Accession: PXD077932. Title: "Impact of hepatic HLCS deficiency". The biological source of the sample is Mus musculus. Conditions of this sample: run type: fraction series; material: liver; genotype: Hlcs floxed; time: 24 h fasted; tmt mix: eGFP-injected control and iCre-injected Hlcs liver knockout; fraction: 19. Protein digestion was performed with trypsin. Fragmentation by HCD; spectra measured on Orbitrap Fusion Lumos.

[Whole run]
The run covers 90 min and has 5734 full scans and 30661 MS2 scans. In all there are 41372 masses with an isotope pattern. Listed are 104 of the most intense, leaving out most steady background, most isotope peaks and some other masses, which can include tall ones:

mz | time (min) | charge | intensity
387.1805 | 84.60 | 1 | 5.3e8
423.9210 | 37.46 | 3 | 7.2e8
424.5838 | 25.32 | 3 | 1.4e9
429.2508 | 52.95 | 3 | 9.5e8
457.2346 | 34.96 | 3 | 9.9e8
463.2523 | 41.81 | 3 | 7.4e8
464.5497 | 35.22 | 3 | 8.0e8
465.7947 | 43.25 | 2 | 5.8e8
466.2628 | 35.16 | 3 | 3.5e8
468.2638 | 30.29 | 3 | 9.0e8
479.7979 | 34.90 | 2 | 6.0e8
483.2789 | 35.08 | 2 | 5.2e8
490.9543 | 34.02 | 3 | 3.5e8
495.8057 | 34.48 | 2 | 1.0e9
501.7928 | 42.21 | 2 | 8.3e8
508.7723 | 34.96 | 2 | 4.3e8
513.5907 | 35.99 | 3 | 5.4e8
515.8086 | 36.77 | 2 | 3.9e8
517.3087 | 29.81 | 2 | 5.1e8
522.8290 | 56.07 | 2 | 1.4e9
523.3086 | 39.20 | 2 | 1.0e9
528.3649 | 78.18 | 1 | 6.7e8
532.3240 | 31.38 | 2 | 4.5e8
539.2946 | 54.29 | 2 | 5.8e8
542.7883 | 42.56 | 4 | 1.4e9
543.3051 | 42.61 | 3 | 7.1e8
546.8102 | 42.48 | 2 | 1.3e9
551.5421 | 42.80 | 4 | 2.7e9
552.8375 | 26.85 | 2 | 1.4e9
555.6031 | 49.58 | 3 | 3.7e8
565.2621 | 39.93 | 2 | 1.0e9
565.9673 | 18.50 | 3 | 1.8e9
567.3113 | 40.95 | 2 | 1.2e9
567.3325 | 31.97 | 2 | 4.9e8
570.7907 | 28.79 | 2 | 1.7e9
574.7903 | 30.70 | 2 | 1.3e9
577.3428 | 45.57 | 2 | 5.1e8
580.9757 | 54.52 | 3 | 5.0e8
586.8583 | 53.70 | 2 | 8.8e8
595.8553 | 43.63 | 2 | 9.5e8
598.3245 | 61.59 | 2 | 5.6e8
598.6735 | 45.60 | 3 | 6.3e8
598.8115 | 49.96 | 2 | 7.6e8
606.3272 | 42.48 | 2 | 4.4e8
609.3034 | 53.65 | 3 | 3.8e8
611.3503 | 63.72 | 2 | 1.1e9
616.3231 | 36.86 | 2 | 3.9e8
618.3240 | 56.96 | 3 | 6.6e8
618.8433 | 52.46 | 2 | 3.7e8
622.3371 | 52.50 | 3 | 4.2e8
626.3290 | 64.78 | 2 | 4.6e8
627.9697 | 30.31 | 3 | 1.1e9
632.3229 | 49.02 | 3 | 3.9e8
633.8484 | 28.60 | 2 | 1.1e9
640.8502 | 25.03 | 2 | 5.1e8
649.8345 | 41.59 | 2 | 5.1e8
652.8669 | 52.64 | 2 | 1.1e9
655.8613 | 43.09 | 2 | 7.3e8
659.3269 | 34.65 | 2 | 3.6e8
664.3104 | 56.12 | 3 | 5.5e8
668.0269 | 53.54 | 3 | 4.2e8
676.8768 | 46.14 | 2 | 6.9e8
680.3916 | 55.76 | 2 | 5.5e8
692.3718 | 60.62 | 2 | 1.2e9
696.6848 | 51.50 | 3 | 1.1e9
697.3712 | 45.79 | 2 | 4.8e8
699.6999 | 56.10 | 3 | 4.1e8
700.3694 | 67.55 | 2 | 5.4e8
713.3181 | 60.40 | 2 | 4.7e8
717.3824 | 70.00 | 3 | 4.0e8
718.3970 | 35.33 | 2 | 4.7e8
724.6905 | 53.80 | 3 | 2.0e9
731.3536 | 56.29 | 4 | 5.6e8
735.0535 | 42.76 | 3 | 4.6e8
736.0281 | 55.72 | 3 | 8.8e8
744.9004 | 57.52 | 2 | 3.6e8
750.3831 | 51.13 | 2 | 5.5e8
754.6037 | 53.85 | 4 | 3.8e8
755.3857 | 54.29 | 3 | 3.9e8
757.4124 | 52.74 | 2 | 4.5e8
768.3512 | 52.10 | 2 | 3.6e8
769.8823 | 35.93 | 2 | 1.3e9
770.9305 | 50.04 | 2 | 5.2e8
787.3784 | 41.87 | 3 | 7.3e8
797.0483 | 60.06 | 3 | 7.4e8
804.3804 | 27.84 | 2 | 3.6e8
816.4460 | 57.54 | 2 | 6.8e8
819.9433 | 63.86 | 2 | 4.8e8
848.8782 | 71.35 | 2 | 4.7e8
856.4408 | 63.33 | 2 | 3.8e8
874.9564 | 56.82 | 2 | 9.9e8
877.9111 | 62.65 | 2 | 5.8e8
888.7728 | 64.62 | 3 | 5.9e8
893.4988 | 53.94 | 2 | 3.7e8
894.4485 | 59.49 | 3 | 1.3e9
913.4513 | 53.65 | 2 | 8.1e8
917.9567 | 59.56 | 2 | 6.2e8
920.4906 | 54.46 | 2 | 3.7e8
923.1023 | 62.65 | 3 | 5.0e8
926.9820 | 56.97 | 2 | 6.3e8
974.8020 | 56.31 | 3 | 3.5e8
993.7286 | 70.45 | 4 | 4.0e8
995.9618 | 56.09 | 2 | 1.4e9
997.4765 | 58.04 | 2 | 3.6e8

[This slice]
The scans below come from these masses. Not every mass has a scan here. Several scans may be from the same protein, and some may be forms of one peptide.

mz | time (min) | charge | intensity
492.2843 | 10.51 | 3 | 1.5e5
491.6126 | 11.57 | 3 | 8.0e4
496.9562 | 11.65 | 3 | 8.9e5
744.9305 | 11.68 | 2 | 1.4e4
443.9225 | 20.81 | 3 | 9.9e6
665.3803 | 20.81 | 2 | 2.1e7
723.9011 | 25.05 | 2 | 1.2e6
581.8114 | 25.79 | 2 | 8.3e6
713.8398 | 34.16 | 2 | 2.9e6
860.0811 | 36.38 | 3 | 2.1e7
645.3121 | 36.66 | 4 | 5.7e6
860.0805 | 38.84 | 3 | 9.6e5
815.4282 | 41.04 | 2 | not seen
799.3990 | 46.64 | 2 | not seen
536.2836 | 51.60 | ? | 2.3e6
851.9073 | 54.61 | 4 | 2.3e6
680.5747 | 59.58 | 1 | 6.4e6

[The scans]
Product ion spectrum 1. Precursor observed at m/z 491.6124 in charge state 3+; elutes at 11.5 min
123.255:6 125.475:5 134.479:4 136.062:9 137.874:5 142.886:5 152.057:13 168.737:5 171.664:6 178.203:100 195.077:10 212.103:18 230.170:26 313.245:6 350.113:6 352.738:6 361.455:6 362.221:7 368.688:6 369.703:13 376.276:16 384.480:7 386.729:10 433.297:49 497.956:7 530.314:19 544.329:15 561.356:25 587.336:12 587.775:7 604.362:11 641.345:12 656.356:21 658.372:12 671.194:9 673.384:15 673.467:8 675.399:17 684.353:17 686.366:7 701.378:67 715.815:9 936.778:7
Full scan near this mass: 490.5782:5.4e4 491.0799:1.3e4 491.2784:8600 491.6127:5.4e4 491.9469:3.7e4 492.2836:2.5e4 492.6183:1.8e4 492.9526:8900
Best candidate: [TMT6plex]-KGDGNPNQGK[TMT6plex]
Probability: 65%
Lower-ranked matches: K[TMT6plex]GDGNPNQGK[TMT6plex] 35%
Ion assignments for the leading candidate:
mz,ion
212.103,NP internal
230.170,whole tag
376.276,y1
386.729,y5^2+
433.297,y2
530.314,b3
544.329,y3-NH3
561.356,y3
587.336,b4
658.372,y4-NH3
673.384,a5
675.399,y4
684.353,b5-NH3
701.378,b5

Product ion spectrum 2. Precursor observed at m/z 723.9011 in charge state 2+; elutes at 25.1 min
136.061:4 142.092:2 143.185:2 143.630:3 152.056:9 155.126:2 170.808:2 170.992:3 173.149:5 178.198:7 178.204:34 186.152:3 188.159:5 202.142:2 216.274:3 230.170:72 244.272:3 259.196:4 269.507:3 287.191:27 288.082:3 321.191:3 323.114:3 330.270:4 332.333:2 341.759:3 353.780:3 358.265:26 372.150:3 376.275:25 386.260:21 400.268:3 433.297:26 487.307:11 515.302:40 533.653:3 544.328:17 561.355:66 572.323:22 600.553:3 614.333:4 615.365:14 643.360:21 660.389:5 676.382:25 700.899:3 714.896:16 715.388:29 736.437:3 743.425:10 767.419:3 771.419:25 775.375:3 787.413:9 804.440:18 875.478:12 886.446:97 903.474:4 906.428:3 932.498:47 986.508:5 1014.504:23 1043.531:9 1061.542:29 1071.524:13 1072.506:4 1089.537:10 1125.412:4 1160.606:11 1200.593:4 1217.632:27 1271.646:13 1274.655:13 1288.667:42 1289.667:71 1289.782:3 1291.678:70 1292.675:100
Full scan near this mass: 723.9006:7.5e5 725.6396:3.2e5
Best candidate: [TMT6plex]-GVEGAQN[Deamidated]QGK[TMT6plex]
Probability: 99%
Lower-ranked matches: none in contention
Ion assignments:
mz,ion
230.170,whole tag
259.196,a1
287.191,b1
358.265,a2
372.150,QN[Deamidated]Q internal
376.275,y1
386.260,b2
433.297,y2
487.307,a3
515.302,b3
544.328,y3-NH3
561.355,y3
572.323,b4
615.365,a5
643.360,b5
676.382,y4
714.896,precursor-H2O^2+
715.388,precursor-NH3^2+
743.425,a6
771.419,b6
787.413,y5-NH3
804.440,y5
875.478,y6
886.446,b7
932.498,y7
986.508,a8
1014.504,b8
1043.531,y8-H2O
1061.542,y8
1071.524,b9
1160.606,y9

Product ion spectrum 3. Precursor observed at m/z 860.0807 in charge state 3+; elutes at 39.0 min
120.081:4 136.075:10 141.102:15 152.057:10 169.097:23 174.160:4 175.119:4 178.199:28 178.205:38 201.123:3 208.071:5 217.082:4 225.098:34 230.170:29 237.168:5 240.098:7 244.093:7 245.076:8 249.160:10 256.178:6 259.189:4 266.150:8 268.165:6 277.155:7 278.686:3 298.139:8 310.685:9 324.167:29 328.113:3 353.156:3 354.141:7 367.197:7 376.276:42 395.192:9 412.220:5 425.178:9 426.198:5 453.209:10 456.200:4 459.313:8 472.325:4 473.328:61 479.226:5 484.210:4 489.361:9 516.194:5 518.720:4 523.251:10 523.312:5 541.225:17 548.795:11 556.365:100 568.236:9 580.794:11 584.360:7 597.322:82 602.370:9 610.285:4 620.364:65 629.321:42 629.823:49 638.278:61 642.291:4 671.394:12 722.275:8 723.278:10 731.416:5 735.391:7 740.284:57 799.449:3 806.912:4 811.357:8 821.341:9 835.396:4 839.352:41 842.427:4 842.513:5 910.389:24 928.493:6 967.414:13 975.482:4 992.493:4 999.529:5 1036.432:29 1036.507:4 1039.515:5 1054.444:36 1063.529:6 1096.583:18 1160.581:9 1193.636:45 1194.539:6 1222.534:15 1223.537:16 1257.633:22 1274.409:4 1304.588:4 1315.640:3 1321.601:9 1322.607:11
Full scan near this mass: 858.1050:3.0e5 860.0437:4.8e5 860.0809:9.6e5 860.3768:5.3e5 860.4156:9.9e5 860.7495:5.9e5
Best candidate: SHVEDGDVAGSPAVPPAEQDPM[Oxidation]K[TMT6plex]
Probability: 99%
Lower-ranked matches: none in contention
Ion assignments:
mz,ion
225.098,b2
230.170,whole tag
266.150,PPA internal
268.165,PAV internal
278.686,y3-CH4SO^2+
298.139,PAE internal
310.685,y3^2+
324.167,b3
376.276,y1
395.192,PPAE internal
426.198,PAEQ internal
453.209,b4
459.313,y2-CH4SO
484.210,b10^2+
518.720,b11-H2O^2+
523.251,PPAEQ internal
523.312,y2
541.225,PAEQD internal
548.795,y8-CH4SO^2+
556.365,y3-CH4SO
568.236,b5
580.794,y8^2+
597.322,y9-CH4SO^2+
620.364,y3
629.321,y9^2+
629.823,y9^2+ 13C
638.278,PPAEQD internal
671.394,y4-CH4SO
722.275,b7-H2O
735.391,y4
740.284,b7
799.449,y5-CH4SO
811.357,a8
821.341,b8-H2O
839.352,b8
910.389,b9
928.493,y6-CH4SO
967.414,b10
992.493,y6
999.529,y7-CH4SO
1036.432,b11-H2O
1054.444,b11
1063.529,y7
1096.583,y8-CH4SO
1160.581,y8
1193.636,y9-CH4SO
1194.539,a13
1222.534,b13
1223.537,b13 13C
1257.633,y9
1321.601,b14
1322.607,b14 13C

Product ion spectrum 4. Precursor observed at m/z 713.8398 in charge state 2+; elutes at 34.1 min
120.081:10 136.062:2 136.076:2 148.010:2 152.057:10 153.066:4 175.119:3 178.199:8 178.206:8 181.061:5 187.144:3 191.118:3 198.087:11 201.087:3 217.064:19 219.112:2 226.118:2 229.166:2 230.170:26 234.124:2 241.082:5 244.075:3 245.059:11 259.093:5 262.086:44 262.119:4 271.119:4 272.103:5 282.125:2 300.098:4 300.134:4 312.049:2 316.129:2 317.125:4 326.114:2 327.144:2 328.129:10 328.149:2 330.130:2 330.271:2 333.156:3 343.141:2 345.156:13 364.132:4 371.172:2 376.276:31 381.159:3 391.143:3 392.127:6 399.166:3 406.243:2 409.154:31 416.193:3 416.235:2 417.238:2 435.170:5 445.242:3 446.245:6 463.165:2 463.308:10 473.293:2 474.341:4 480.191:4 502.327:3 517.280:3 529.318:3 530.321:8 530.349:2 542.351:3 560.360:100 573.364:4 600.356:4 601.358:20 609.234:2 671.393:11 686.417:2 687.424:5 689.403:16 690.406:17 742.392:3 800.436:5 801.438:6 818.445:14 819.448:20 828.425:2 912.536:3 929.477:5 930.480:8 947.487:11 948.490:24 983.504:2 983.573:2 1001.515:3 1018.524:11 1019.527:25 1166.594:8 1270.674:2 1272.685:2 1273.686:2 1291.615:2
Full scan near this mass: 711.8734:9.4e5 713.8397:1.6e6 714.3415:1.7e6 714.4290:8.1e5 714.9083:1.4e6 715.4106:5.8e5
Best candidate: M[Oxidation]NFAEEEPSK[TMT6plex]
Probability: 99%
Lower-ranked matches: none in contention
Ion assignments:
mz,ion
120.081,Imm-F
191.118,FA-CO internal
198.087,b2-CH4SO
201.087,AE internal
219.112,FA internal
230.170,whole tag
234.124,NF-CO internal
241.082,EE-H2O internal
244.075,b2-H2O
245.059,b2-NH3
259.093,EE internal
262.086,b2
262.119,NF internal
330.130,AEE internal
333.156,NFA internal
345.156,b3-CH4SO
376.276,y1
381.159,a3
391.143,b3-H2O
392.127,b3-NH3
409.154,b3
416.193,b4-CH4SO
463.165,b4-NH3
463.308,y2
480.191,b4
542.351,y3-H2O
560.360,y3
609.234,b5
671.393,y4-H2O
689.403,y4
800.436,y5-H2O
818.445,y5
929.477,y6-H2O
947.487,y6
1018.524,y7

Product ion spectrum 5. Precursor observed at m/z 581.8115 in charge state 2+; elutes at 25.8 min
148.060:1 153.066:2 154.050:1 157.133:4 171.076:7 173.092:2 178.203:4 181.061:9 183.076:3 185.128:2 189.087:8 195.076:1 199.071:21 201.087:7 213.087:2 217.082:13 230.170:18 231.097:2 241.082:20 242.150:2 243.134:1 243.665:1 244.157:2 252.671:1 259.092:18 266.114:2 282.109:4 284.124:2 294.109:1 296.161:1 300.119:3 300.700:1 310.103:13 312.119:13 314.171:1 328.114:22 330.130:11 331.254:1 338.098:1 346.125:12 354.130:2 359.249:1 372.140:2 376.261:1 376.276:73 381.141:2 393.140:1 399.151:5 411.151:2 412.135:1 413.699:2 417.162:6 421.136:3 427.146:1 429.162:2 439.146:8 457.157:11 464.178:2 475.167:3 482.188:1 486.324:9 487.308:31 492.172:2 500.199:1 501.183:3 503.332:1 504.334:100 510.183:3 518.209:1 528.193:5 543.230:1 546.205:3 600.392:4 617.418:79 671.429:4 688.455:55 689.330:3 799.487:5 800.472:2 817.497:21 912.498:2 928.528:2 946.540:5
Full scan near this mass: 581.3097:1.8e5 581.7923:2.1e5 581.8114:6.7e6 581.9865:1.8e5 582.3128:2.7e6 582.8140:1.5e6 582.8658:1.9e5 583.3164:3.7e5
Best candidate: ESEEALQK[TMT6plex]
Probability: 99%
Lower-ranked matches: none in contention
Ion assignments:
mz,ion
157.133,AL-CO internal
173.092,EA-CO internal
183.076,EA-H2O internal
185.128,AL internal
189.087,a2
199.071,b2-H2O
201.087,EA internal
217.082,b2
230.170,whole tag
231.097,EE-CO internal
241.082,EE-H2O internal
242.150,LQ internal
259.092,EE internal
296.161,EAL-H2O internal
312.119,EEA-H2O internal
314.171,EAL internal
328.114,b3-H2O
330.130,EEA internal
346.125,b3
359.249,y1-NH3
376.276,y1
417.162,SEEA internal
457.157,b4-H2O
475.167,b4
486.324,y2-H2O
487.308,y2-NH3
504.334,y2
518.209,a5
528.193,b5-H2O
546.205,b5
600.392,y3-NH3
617.418,y3
671.429,y4-NH3
688.455,y4
799.487,y5-H2O
800.472,y5-NH3
817.497,y5
928.528,y6-H2O
946.540,y6

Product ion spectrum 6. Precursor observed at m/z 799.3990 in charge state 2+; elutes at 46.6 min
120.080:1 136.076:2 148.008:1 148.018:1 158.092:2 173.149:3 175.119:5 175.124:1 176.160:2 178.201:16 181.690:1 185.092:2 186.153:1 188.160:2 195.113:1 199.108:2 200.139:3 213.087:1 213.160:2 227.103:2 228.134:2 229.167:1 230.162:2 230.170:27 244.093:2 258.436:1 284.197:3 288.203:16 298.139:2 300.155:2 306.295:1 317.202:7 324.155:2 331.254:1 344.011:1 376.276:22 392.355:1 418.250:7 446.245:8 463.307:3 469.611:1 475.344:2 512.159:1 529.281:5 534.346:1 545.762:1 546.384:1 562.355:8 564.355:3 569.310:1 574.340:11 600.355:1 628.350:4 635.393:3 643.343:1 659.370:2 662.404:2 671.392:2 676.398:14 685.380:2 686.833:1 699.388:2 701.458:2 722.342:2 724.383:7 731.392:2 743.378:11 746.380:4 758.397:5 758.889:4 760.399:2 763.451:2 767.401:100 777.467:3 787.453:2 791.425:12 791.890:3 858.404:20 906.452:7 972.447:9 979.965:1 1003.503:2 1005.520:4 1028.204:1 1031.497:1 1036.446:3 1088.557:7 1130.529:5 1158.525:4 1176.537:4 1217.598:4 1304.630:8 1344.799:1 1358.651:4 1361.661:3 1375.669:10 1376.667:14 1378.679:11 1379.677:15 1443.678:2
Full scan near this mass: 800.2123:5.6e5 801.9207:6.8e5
Best candidate: [TMT6plex]-SEM[Oxidation]VDDNWK[TMT6plex]
Probability: 99%
Lower-ranked matches: none in contention
Ion assignments:
mz,ion
230.170,whole tag
317.202,b1
376.276,y1
418.250,a2
446.245,b2
529.281,b3-CH4SO
562.355,y2
628.350,b4-CH4SO
659.370,y3-NH3
676.398,y3
743.378,b5-CH4SO
767.401,precursor-CH4SO^2+
791.425,y4
858.404,b6-CH4SO
906.452,y5
972.447,b7-CH4SO
1005.520,y6
1036.446,b7
1088.557,y7-CH4SO
1158.525,b8-CH4SO
1217.598,y8-CH4SO

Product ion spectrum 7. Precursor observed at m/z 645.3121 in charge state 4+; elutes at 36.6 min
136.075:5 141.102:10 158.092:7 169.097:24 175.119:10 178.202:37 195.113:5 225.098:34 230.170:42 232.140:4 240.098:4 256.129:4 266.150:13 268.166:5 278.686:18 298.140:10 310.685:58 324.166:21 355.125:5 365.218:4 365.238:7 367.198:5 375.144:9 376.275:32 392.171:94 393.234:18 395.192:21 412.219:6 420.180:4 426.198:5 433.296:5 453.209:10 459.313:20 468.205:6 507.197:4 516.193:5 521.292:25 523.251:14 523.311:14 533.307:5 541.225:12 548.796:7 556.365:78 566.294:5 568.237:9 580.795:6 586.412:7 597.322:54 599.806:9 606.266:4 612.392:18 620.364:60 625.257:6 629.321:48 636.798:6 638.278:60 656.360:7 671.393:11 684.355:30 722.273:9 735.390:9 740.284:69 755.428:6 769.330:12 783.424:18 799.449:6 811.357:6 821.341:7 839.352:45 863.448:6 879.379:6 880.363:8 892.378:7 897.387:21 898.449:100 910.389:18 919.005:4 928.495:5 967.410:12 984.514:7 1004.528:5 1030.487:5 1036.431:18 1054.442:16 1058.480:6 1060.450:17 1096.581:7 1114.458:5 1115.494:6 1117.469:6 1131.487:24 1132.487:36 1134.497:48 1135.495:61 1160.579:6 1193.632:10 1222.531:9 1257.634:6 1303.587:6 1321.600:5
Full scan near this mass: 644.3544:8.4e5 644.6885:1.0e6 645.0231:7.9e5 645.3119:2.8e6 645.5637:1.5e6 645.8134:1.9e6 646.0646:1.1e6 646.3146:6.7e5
Same neutral mass as scan 3, in a different charge state, but 2 min earlier. Shared peaks include scan 3's y2, y3, y3^2+, y4, y8, y8^2+, y9 and y9^2+.
Best candidate: SHVEDGDVAGSPAVPPAEQDPM[Oxidation]K[TMT6plex]
Probability: 99%
Lower-ranked matches: none in contention
Ion assignments:
mz,ion
225.098,b2
230.170,whole tag
256.129,SPA internal
266.150,PPA internal
268.166,PAV internal
278.686,y3-CH4SO^2+
298.140,PAE internal
310.685,y3^2+
324.166,b3
365.218,PAVP internal
376.275,y1
395.192,PPAE internal
420.180,b8^2+
426.198,PAEQ internal
453.209,b4
459.313,y2-CH4SO
523.251,PPAEQ internal
523.311,y2
533.307,PAVPPA internal
541.225,PAEQD internal
548.796,y8-CH4SO^2+
556.365,y3-CH4SO
568.237,b5
580.795,y8^2+
597.322,y9-CH4SO^2+
620.364,y3
625.257,b6
629.321,y9^2+
638.278,PPAEQD internal
671.393,y4-CH4SO
722.273,b7-H2O
735.390,y4
740.284,b7
799.449,y5-CH4SO
811.357,a8
821.341,b8-H2O
839.352,b8
863.448,y5
892.378,b9-H2O
910.389,b9
928.495,y6-CH4SO
967.410,b10
1036.431,b11-H2O
1054.442,b11
1096.581,y8-CH4SO
1160.579,y8
1193.632,y9-CH4SO
1222.531,b13
1257.634,y9
1303.587,b14-H2O
1321.600,b14

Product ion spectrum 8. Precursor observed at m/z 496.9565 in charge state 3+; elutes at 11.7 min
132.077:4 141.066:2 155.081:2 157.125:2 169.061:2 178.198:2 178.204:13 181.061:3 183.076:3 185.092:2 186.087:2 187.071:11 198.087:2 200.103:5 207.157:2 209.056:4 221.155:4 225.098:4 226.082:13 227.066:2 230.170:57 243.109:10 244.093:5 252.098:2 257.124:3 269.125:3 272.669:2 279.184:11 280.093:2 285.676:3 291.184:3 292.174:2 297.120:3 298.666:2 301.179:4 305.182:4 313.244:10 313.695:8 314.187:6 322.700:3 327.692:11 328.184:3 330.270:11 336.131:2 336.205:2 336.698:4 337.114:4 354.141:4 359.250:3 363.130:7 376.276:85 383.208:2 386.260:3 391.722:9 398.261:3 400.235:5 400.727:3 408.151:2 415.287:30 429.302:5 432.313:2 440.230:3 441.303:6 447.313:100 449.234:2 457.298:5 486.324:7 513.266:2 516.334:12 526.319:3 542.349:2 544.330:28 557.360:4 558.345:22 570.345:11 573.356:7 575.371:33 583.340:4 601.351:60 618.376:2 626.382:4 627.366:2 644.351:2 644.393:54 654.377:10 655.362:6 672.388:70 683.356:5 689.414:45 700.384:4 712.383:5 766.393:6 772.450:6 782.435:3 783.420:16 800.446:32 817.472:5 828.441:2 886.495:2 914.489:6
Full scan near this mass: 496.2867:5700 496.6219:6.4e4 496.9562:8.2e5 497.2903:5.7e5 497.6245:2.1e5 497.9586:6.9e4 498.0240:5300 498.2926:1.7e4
Best candidate: K[TMT6plex]GEGAQNQAK[TMT6plex]
Probability: 85%
Lower-ranked matches: [TMT6plex]-KGEGAQNQAK[TMT6plex] 15%
Ion assignments for the leading candidate:
mz,ion
169.061,GE-H2O internal
187.071,GE internal
200.103,AQ internal
226.082,GEG-H2O internal
230.170,whole tag
243.109,QN internal
244.093,GEG internal
257.124,GAQ internal
272.669,b3^2+
292.174,b4-H2O^2+
301.179,b4^2+
327.692,b5-H2O^2+
328.184,b5-NH3^2+
330.270,a1
336.698,b5^2+
359.250,y1-NH3
376.276,y1
391.722,b6-H2O^2+
398.261,b2-NH3
400.727,b6^2+
415.287,b2
429.302,y2-H2O
447.313,y2
449.234,b7-NH3^2+
513.266,b8-NH3^2+
516.334,a3
526.319,b3-H2O
544.330,b3
557.360,y3-H2O
558.345,y3-NH3
573.356,a4
575.371,y3
583.340,b4-H2O
601.351,b4
644.393,a5
654.377,b5-H2O
655.362,b5-NH3
672.388,b5
689.414,y4
772.450,a6
782.435,b6-H2O
783.420,b6-NH3
800.446,b6
817.472,y5
886.495,a7
914.489,b7

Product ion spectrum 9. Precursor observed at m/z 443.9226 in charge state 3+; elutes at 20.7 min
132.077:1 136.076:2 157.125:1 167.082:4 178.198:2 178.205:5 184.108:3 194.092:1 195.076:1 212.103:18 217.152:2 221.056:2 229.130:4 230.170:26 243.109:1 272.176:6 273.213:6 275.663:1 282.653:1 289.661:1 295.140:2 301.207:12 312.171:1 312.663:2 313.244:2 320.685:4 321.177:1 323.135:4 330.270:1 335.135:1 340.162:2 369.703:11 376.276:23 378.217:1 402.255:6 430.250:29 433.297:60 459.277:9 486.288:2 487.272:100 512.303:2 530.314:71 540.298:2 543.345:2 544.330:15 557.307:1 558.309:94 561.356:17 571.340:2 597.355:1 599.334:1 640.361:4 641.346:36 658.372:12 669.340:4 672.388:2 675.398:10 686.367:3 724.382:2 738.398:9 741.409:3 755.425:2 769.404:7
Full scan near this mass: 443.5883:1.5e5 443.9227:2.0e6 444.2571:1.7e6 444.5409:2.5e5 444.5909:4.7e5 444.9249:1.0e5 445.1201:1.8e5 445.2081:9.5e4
Best candidate: [TMT6plex]-AEGAPNQGK[TMT6plex]
Probability: 99%
Lower-ranked matches: none in contention
Ion assignments:
mz,ion
184.108,PN-CO internal
212.103,PN internal
217.152,y2^2+
230.170,whole tag
243.109,NQ internal
273.213,a1
301.207,b1
340.162,PNQ internal
376.276,y1
378.217,y5-NH3^2+
402.255,a2
430.250,b2
433.297,y2
459.277,a3
487.272,b3
530.314,a4
540.298,b4-H2O
543.345,y3-H2O
544.330,y3-NH3
558.309,b4
561.356,y3
658.372,y4-NH3
675.398,y4
741.409,a6
755.425,y5-NH3
769.404,b6

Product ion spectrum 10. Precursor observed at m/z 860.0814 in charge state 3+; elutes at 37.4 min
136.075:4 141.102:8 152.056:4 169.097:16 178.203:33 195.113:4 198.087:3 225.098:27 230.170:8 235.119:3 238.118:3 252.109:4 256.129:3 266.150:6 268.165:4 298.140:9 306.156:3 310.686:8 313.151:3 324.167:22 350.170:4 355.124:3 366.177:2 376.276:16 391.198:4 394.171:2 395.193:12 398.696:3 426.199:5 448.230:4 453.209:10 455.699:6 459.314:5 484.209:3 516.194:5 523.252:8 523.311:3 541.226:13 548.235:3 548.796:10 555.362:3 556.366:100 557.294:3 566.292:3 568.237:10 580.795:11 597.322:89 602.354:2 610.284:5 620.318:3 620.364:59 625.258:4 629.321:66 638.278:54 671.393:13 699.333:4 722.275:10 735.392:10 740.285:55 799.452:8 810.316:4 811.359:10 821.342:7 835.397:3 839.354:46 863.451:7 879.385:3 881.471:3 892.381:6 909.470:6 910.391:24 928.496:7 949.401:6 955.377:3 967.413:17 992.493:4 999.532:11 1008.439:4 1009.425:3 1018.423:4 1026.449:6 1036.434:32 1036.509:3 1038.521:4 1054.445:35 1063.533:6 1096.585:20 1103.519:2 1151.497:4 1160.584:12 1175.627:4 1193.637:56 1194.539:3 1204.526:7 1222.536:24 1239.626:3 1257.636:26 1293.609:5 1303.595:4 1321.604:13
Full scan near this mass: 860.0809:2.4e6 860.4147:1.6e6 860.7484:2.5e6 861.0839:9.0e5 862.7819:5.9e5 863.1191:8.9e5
Same precursor as scan 3, but 2 min earlier. The peaks in common include scan 3's y3^2+, y4, y6, y7, y8, y8^2+, y9 and y9^2+.
Best candidate: SHVEDGDVAGSPAVPPAEQDPM[Oxidation]K[TMT6plex]
Probability: 99%
Lower-ranked matches: none in contention
Ion assignments:
mz,ion
141.102,PA-CO internal
169.097,PA internal
195.113,PP internal
225.098,b2
230.170,whole tag
238.118,SPA-H2O internal
256.129,SPA internal
266.150,PPA internal
268.165,PAV internal
298.140,PAE internal
306.156,b3-H2O
310.686,y3^2+
313.151,AGSP internal
324.167,b3
366.177,HVE internal
376.276,y1
395.193,PPAE internal
426.199,PAEQ internal
453.209,b4
455.699,b9^2+
459.314,y2-CH4SO
484.209,b10^2+
523.252,PPAEQ internal
523.311,y2
541.226,PAEQD internal
548.796,y8-CH4SO^2+
556.366,y3-CH4SO
568.237,b5
580.795,y8^2+
597.322,y9-CH4SO^2+
602.354,y3-H2O
620.318,y9-H2O^2+
620.364,y3
625.258,b6
629.321,y9^2+
638.278,PPAEQD internal
671.393,y4-CH4SO
722.275,b7-H2O
735.392,y4
740.285,b7
799.452,y5-CH4SO
811.359,a8
821.342,b8-H2O
839.354,b8
863.451,y5
892.381,b9-H2O
910.391,b9
928.496,y6-CH4SO
949.401,b10-H2O
967.413,b10
992.493,y6
999.532,y7-CH4SO
1026.449,a11
1036.434,b11-H2O
1054.445,b11
1063.533,y7
1096.585,y8-CH4SO
1151.497,b12
1160.584,y8
1193.637,y9-CH4SO
1194.539,a13
1204.526,b13-H2O
1222.536,b13
1239.626,y9-H2O
1257.636,y9
1293.609,a14
1303.595,b14-H2O
1321.604,b14

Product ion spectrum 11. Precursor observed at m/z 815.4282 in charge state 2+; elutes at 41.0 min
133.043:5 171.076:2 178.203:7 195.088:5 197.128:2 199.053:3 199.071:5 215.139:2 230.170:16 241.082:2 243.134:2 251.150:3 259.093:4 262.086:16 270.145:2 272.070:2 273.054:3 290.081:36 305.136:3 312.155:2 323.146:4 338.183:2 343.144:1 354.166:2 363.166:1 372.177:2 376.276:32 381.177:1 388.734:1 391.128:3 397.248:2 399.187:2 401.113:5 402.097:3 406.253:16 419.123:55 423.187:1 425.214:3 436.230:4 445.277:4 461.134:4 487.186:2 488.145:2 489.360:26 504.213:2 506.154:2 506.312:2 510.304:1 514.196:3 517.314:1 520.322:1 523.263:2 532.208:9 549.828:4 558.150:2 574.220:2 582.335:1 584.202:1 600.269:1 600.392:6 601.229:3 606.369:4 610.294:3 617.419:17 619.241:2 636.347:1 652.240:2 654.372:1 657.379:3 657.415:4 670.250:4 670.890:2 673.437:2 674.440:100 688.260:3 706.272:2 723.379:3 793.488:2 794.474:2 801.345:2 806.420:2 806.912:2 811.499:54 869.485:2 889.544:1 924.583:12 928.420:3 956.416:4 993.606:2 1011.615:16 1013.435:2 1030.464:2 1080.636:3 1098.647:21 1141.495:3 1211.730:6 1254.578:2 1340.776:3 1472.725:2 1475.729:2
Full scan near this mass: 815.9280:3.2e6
Best candidate: C[Carbamidomethyl]EELSSLHGQLK[TMT6plex]
Probability: 99%
Lower-ranked matches: none in contention
Ion assignments:
mz,ion
133.043,a1
195.088,HG internal
215.139,EL-CO internal
230.170,whole tag
241.082,EE-H2O internal
243.134,EL internal
251.150,LH internal
259.093,EE internal
262.086,a2
272.070,b2-H2O
290.081,b2
323.146,HGQ internal
338.183,SLH internal
354.166,EEL-H2O internal
372.177,EEL internal
376.276,y1
391.128,a3
401.113,b3-H2O
419.123,b3
425.214,SSLH internal
436.230,LHGQ internal
489.360,y2
504.213,a4
506.312,y7^2+
514.196,b4-H2O
532.208,b4
549.828,y8^2+
600.392,y3-NH3
601.229,b5-H2O
606.369,y9^2+
617.419,y3
619.241,b5
657.415,y4-NH3
670.890,y10^2+
674.440,y4
688.260,b6-H2O
706.272,b6
794.474,y5-NH3
801.345,b7-H2O
806.420,precursor-H2O^2+
806.912,precursor-NH3^2+
811.499,y5
924.583,y6
928.420,a8
956.416,b8
993.606,y7-H2O
1011.615,y7
1013.435,b9
1080.636,y8-H2O
1098.647,y8
1141.495,b10
1211.730,y9
1254.578,b11
1340.776,y10

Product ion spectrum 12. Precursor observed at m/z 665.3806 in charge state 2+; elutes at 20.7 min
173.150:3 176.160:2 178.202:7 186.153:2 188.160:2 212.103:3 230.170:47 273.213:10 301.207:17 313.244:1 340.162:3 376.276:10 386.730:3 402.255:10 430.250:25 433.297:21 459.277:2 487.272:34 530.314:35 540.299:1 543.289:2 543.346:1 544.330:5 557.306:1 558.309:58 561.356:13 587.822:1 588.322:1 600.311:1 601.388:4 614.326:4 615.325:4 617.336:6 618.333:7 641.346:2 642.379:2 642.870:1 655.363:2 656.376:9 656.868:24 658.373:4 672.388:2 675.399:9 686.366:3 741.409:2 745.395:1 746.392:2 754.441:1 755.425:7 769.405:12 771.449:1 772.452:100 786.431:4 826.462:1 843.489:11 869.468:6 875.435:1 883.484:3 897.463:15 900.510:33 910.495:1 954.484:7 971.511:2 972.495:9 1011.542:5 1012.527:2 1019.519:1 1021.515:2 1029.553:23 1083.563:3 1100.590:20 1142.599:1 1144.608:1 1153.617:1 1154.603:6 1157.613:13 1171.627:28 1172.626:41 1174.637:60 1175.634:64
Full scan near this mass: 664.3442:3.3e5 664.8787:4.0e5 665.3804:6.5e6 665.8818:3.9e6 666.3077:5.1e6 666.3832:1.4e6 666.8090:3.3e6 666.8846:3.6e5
Same neutral mass as scan 9, at another charge and at about the same time. Recurring here: that scan's b2, b3, b4, b6, y1, y2, y3 and y4.
Best candidate: [TMT6plex]-AEGAPNQGK[TMT6plex]
Probability: 99%
Lower-ranked matches: none in contention
Ion assignments:
mz,ion
212.103,PN internal
230.170,whole tag
273.213,a1
301.207,b1
340.162,PNQ internal
376.276,y1
386.730,y5^2+
402.255,a2
430.250,b2
433.297,y2
459.277,a3
487.272,b3
530.314,a4
540.299,b4-H2O
543.346,y3-H2O
544.330,y3-NH3
558.309,b4
561.356,y3
655.363,b5
656.376,precursor-H2O^2+
656.868,precursor-NH3^2+
658.373,y4-NH3
675.399,y4
741.409,a6
755.425,y5-NH3
769.405,b6
772.452,y5
826.462,y6-NH3
843.489,y6
869.468,a7
883.484,y7-NH3
897.463,b7
900.510,y7
954.484,b8
1011.542,y8-H2O
1012.527,y8-NH3
1029.553,y8

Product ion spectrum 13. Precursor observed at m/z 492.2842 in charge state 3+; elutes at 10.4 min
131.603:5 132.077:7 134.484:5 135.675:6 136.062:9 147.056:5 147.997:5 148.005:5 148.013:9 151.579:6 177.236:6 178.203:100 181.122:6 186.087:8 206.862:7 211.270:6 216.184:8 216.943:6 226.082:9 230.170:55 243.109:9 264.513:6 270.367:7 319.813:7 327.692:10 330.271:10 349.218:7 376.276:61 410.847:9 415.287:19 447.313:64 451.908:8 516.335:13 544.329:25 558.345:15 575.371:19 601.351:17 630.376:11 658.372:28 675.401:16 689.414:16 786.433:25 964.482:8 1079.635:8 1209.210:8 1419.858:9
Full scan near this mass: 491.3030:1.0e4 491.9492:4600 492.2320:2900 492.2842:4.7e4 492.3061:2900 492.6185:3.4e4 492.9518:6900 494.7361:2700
Best candidate: K[TMT6plex]GEGGQNQAK[TMT6plex]
Probability: 98%
Lower-ranked matches: none in contention
Ion assignments:
mz,ion
186.087,GQ internal
230.170,whole tag
243.109,QN internal
330.271,a1
376.276,y1
415.287,b2
447.313,y2
516.335,a3
544.329,b3
558.345,y3-NH3
575.371,y3
601.351,b4
630.376,a5
658.372,b5
689.414,y4
786.433,b6

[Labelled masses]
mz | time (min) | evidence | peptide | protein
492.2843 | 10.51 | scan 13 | K[TMT6plex]GEGGQNQAK[TMT6plex] | Rrbp1
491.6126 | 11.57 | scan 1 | [TMT6plex]-KGDGNPNQGK[TMT6plex] (site uncertain) | Rrbp1
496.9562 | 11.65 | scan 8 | K[TMT6plex]GEGAQNQAK[TMT6plex] (site uncertain) | Rrbp1
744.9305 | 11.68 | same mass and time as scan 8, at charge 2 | K[TMT6plex]GEGAQNQAK[TMT6plex] (site uncertain) | Rrbp1
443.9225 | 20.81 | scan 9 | [TMT6plex]-AEGAPNQGK[TMT6plex] | Rrbp1
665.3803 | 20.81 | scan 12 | [TMT6plex]-AEGAPNQGK[TMT6plex] | Rrbp1
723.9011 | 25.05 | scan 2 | [TMT6plex]-GVEGAQN[Deamidated]QGK[TMT6plex] | Rrbp1
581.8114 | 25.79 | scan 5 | ESEEALQK[TMT6plex] | Rrbp1
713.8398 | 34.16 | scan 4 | M[Oxidation]NFAEEEPSK[TMT6plex] | Enpep
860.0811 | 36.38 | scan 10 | SHVEDGDVAGSPAVPPAEQDPM[Oxidation]K[TMT6plex] | Rrbp1
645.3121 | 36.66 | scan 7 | SHVEDGDVAGSPAVPPAEQDPM[Oxidation]K[TMT6plex] | Rrbp1
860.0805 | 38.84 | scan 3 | SHVEDGDVAGSPAVPPAEQDPM[Oxidation]K[TMT6plex] | Rrbp1
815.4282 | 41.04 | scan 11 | C[Carbamidomethyl]EELSSLHGQLK[TMT6plex] | Rrbp1
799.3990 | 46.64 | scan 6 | [TMT6plex]-SEM[Oxidation]VDDNWK[TMT6plex] | Enpep
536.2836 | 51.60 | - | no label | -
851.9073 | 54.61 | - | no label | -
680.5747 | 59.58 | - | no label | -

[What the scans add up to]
- Scans 1, 2, 3, 5, 7, 8, 9, 10, 11, 12 and 13: 8 peptides of Ribosome-binding protein 1 (Rrbp1, Q99PL5). These scans cover residues 220-229, 260-269, 381-390, 722-731, 773-781, 1078-1085, 1136-1147 and 1462-1484 of its 1605 residues.
- Scans 4 and 6: 2 peptides of Glutamyl aminopeptidase (Enpep, P16406). These scans cover residues 1-10 and 256-264 of its 945 residues.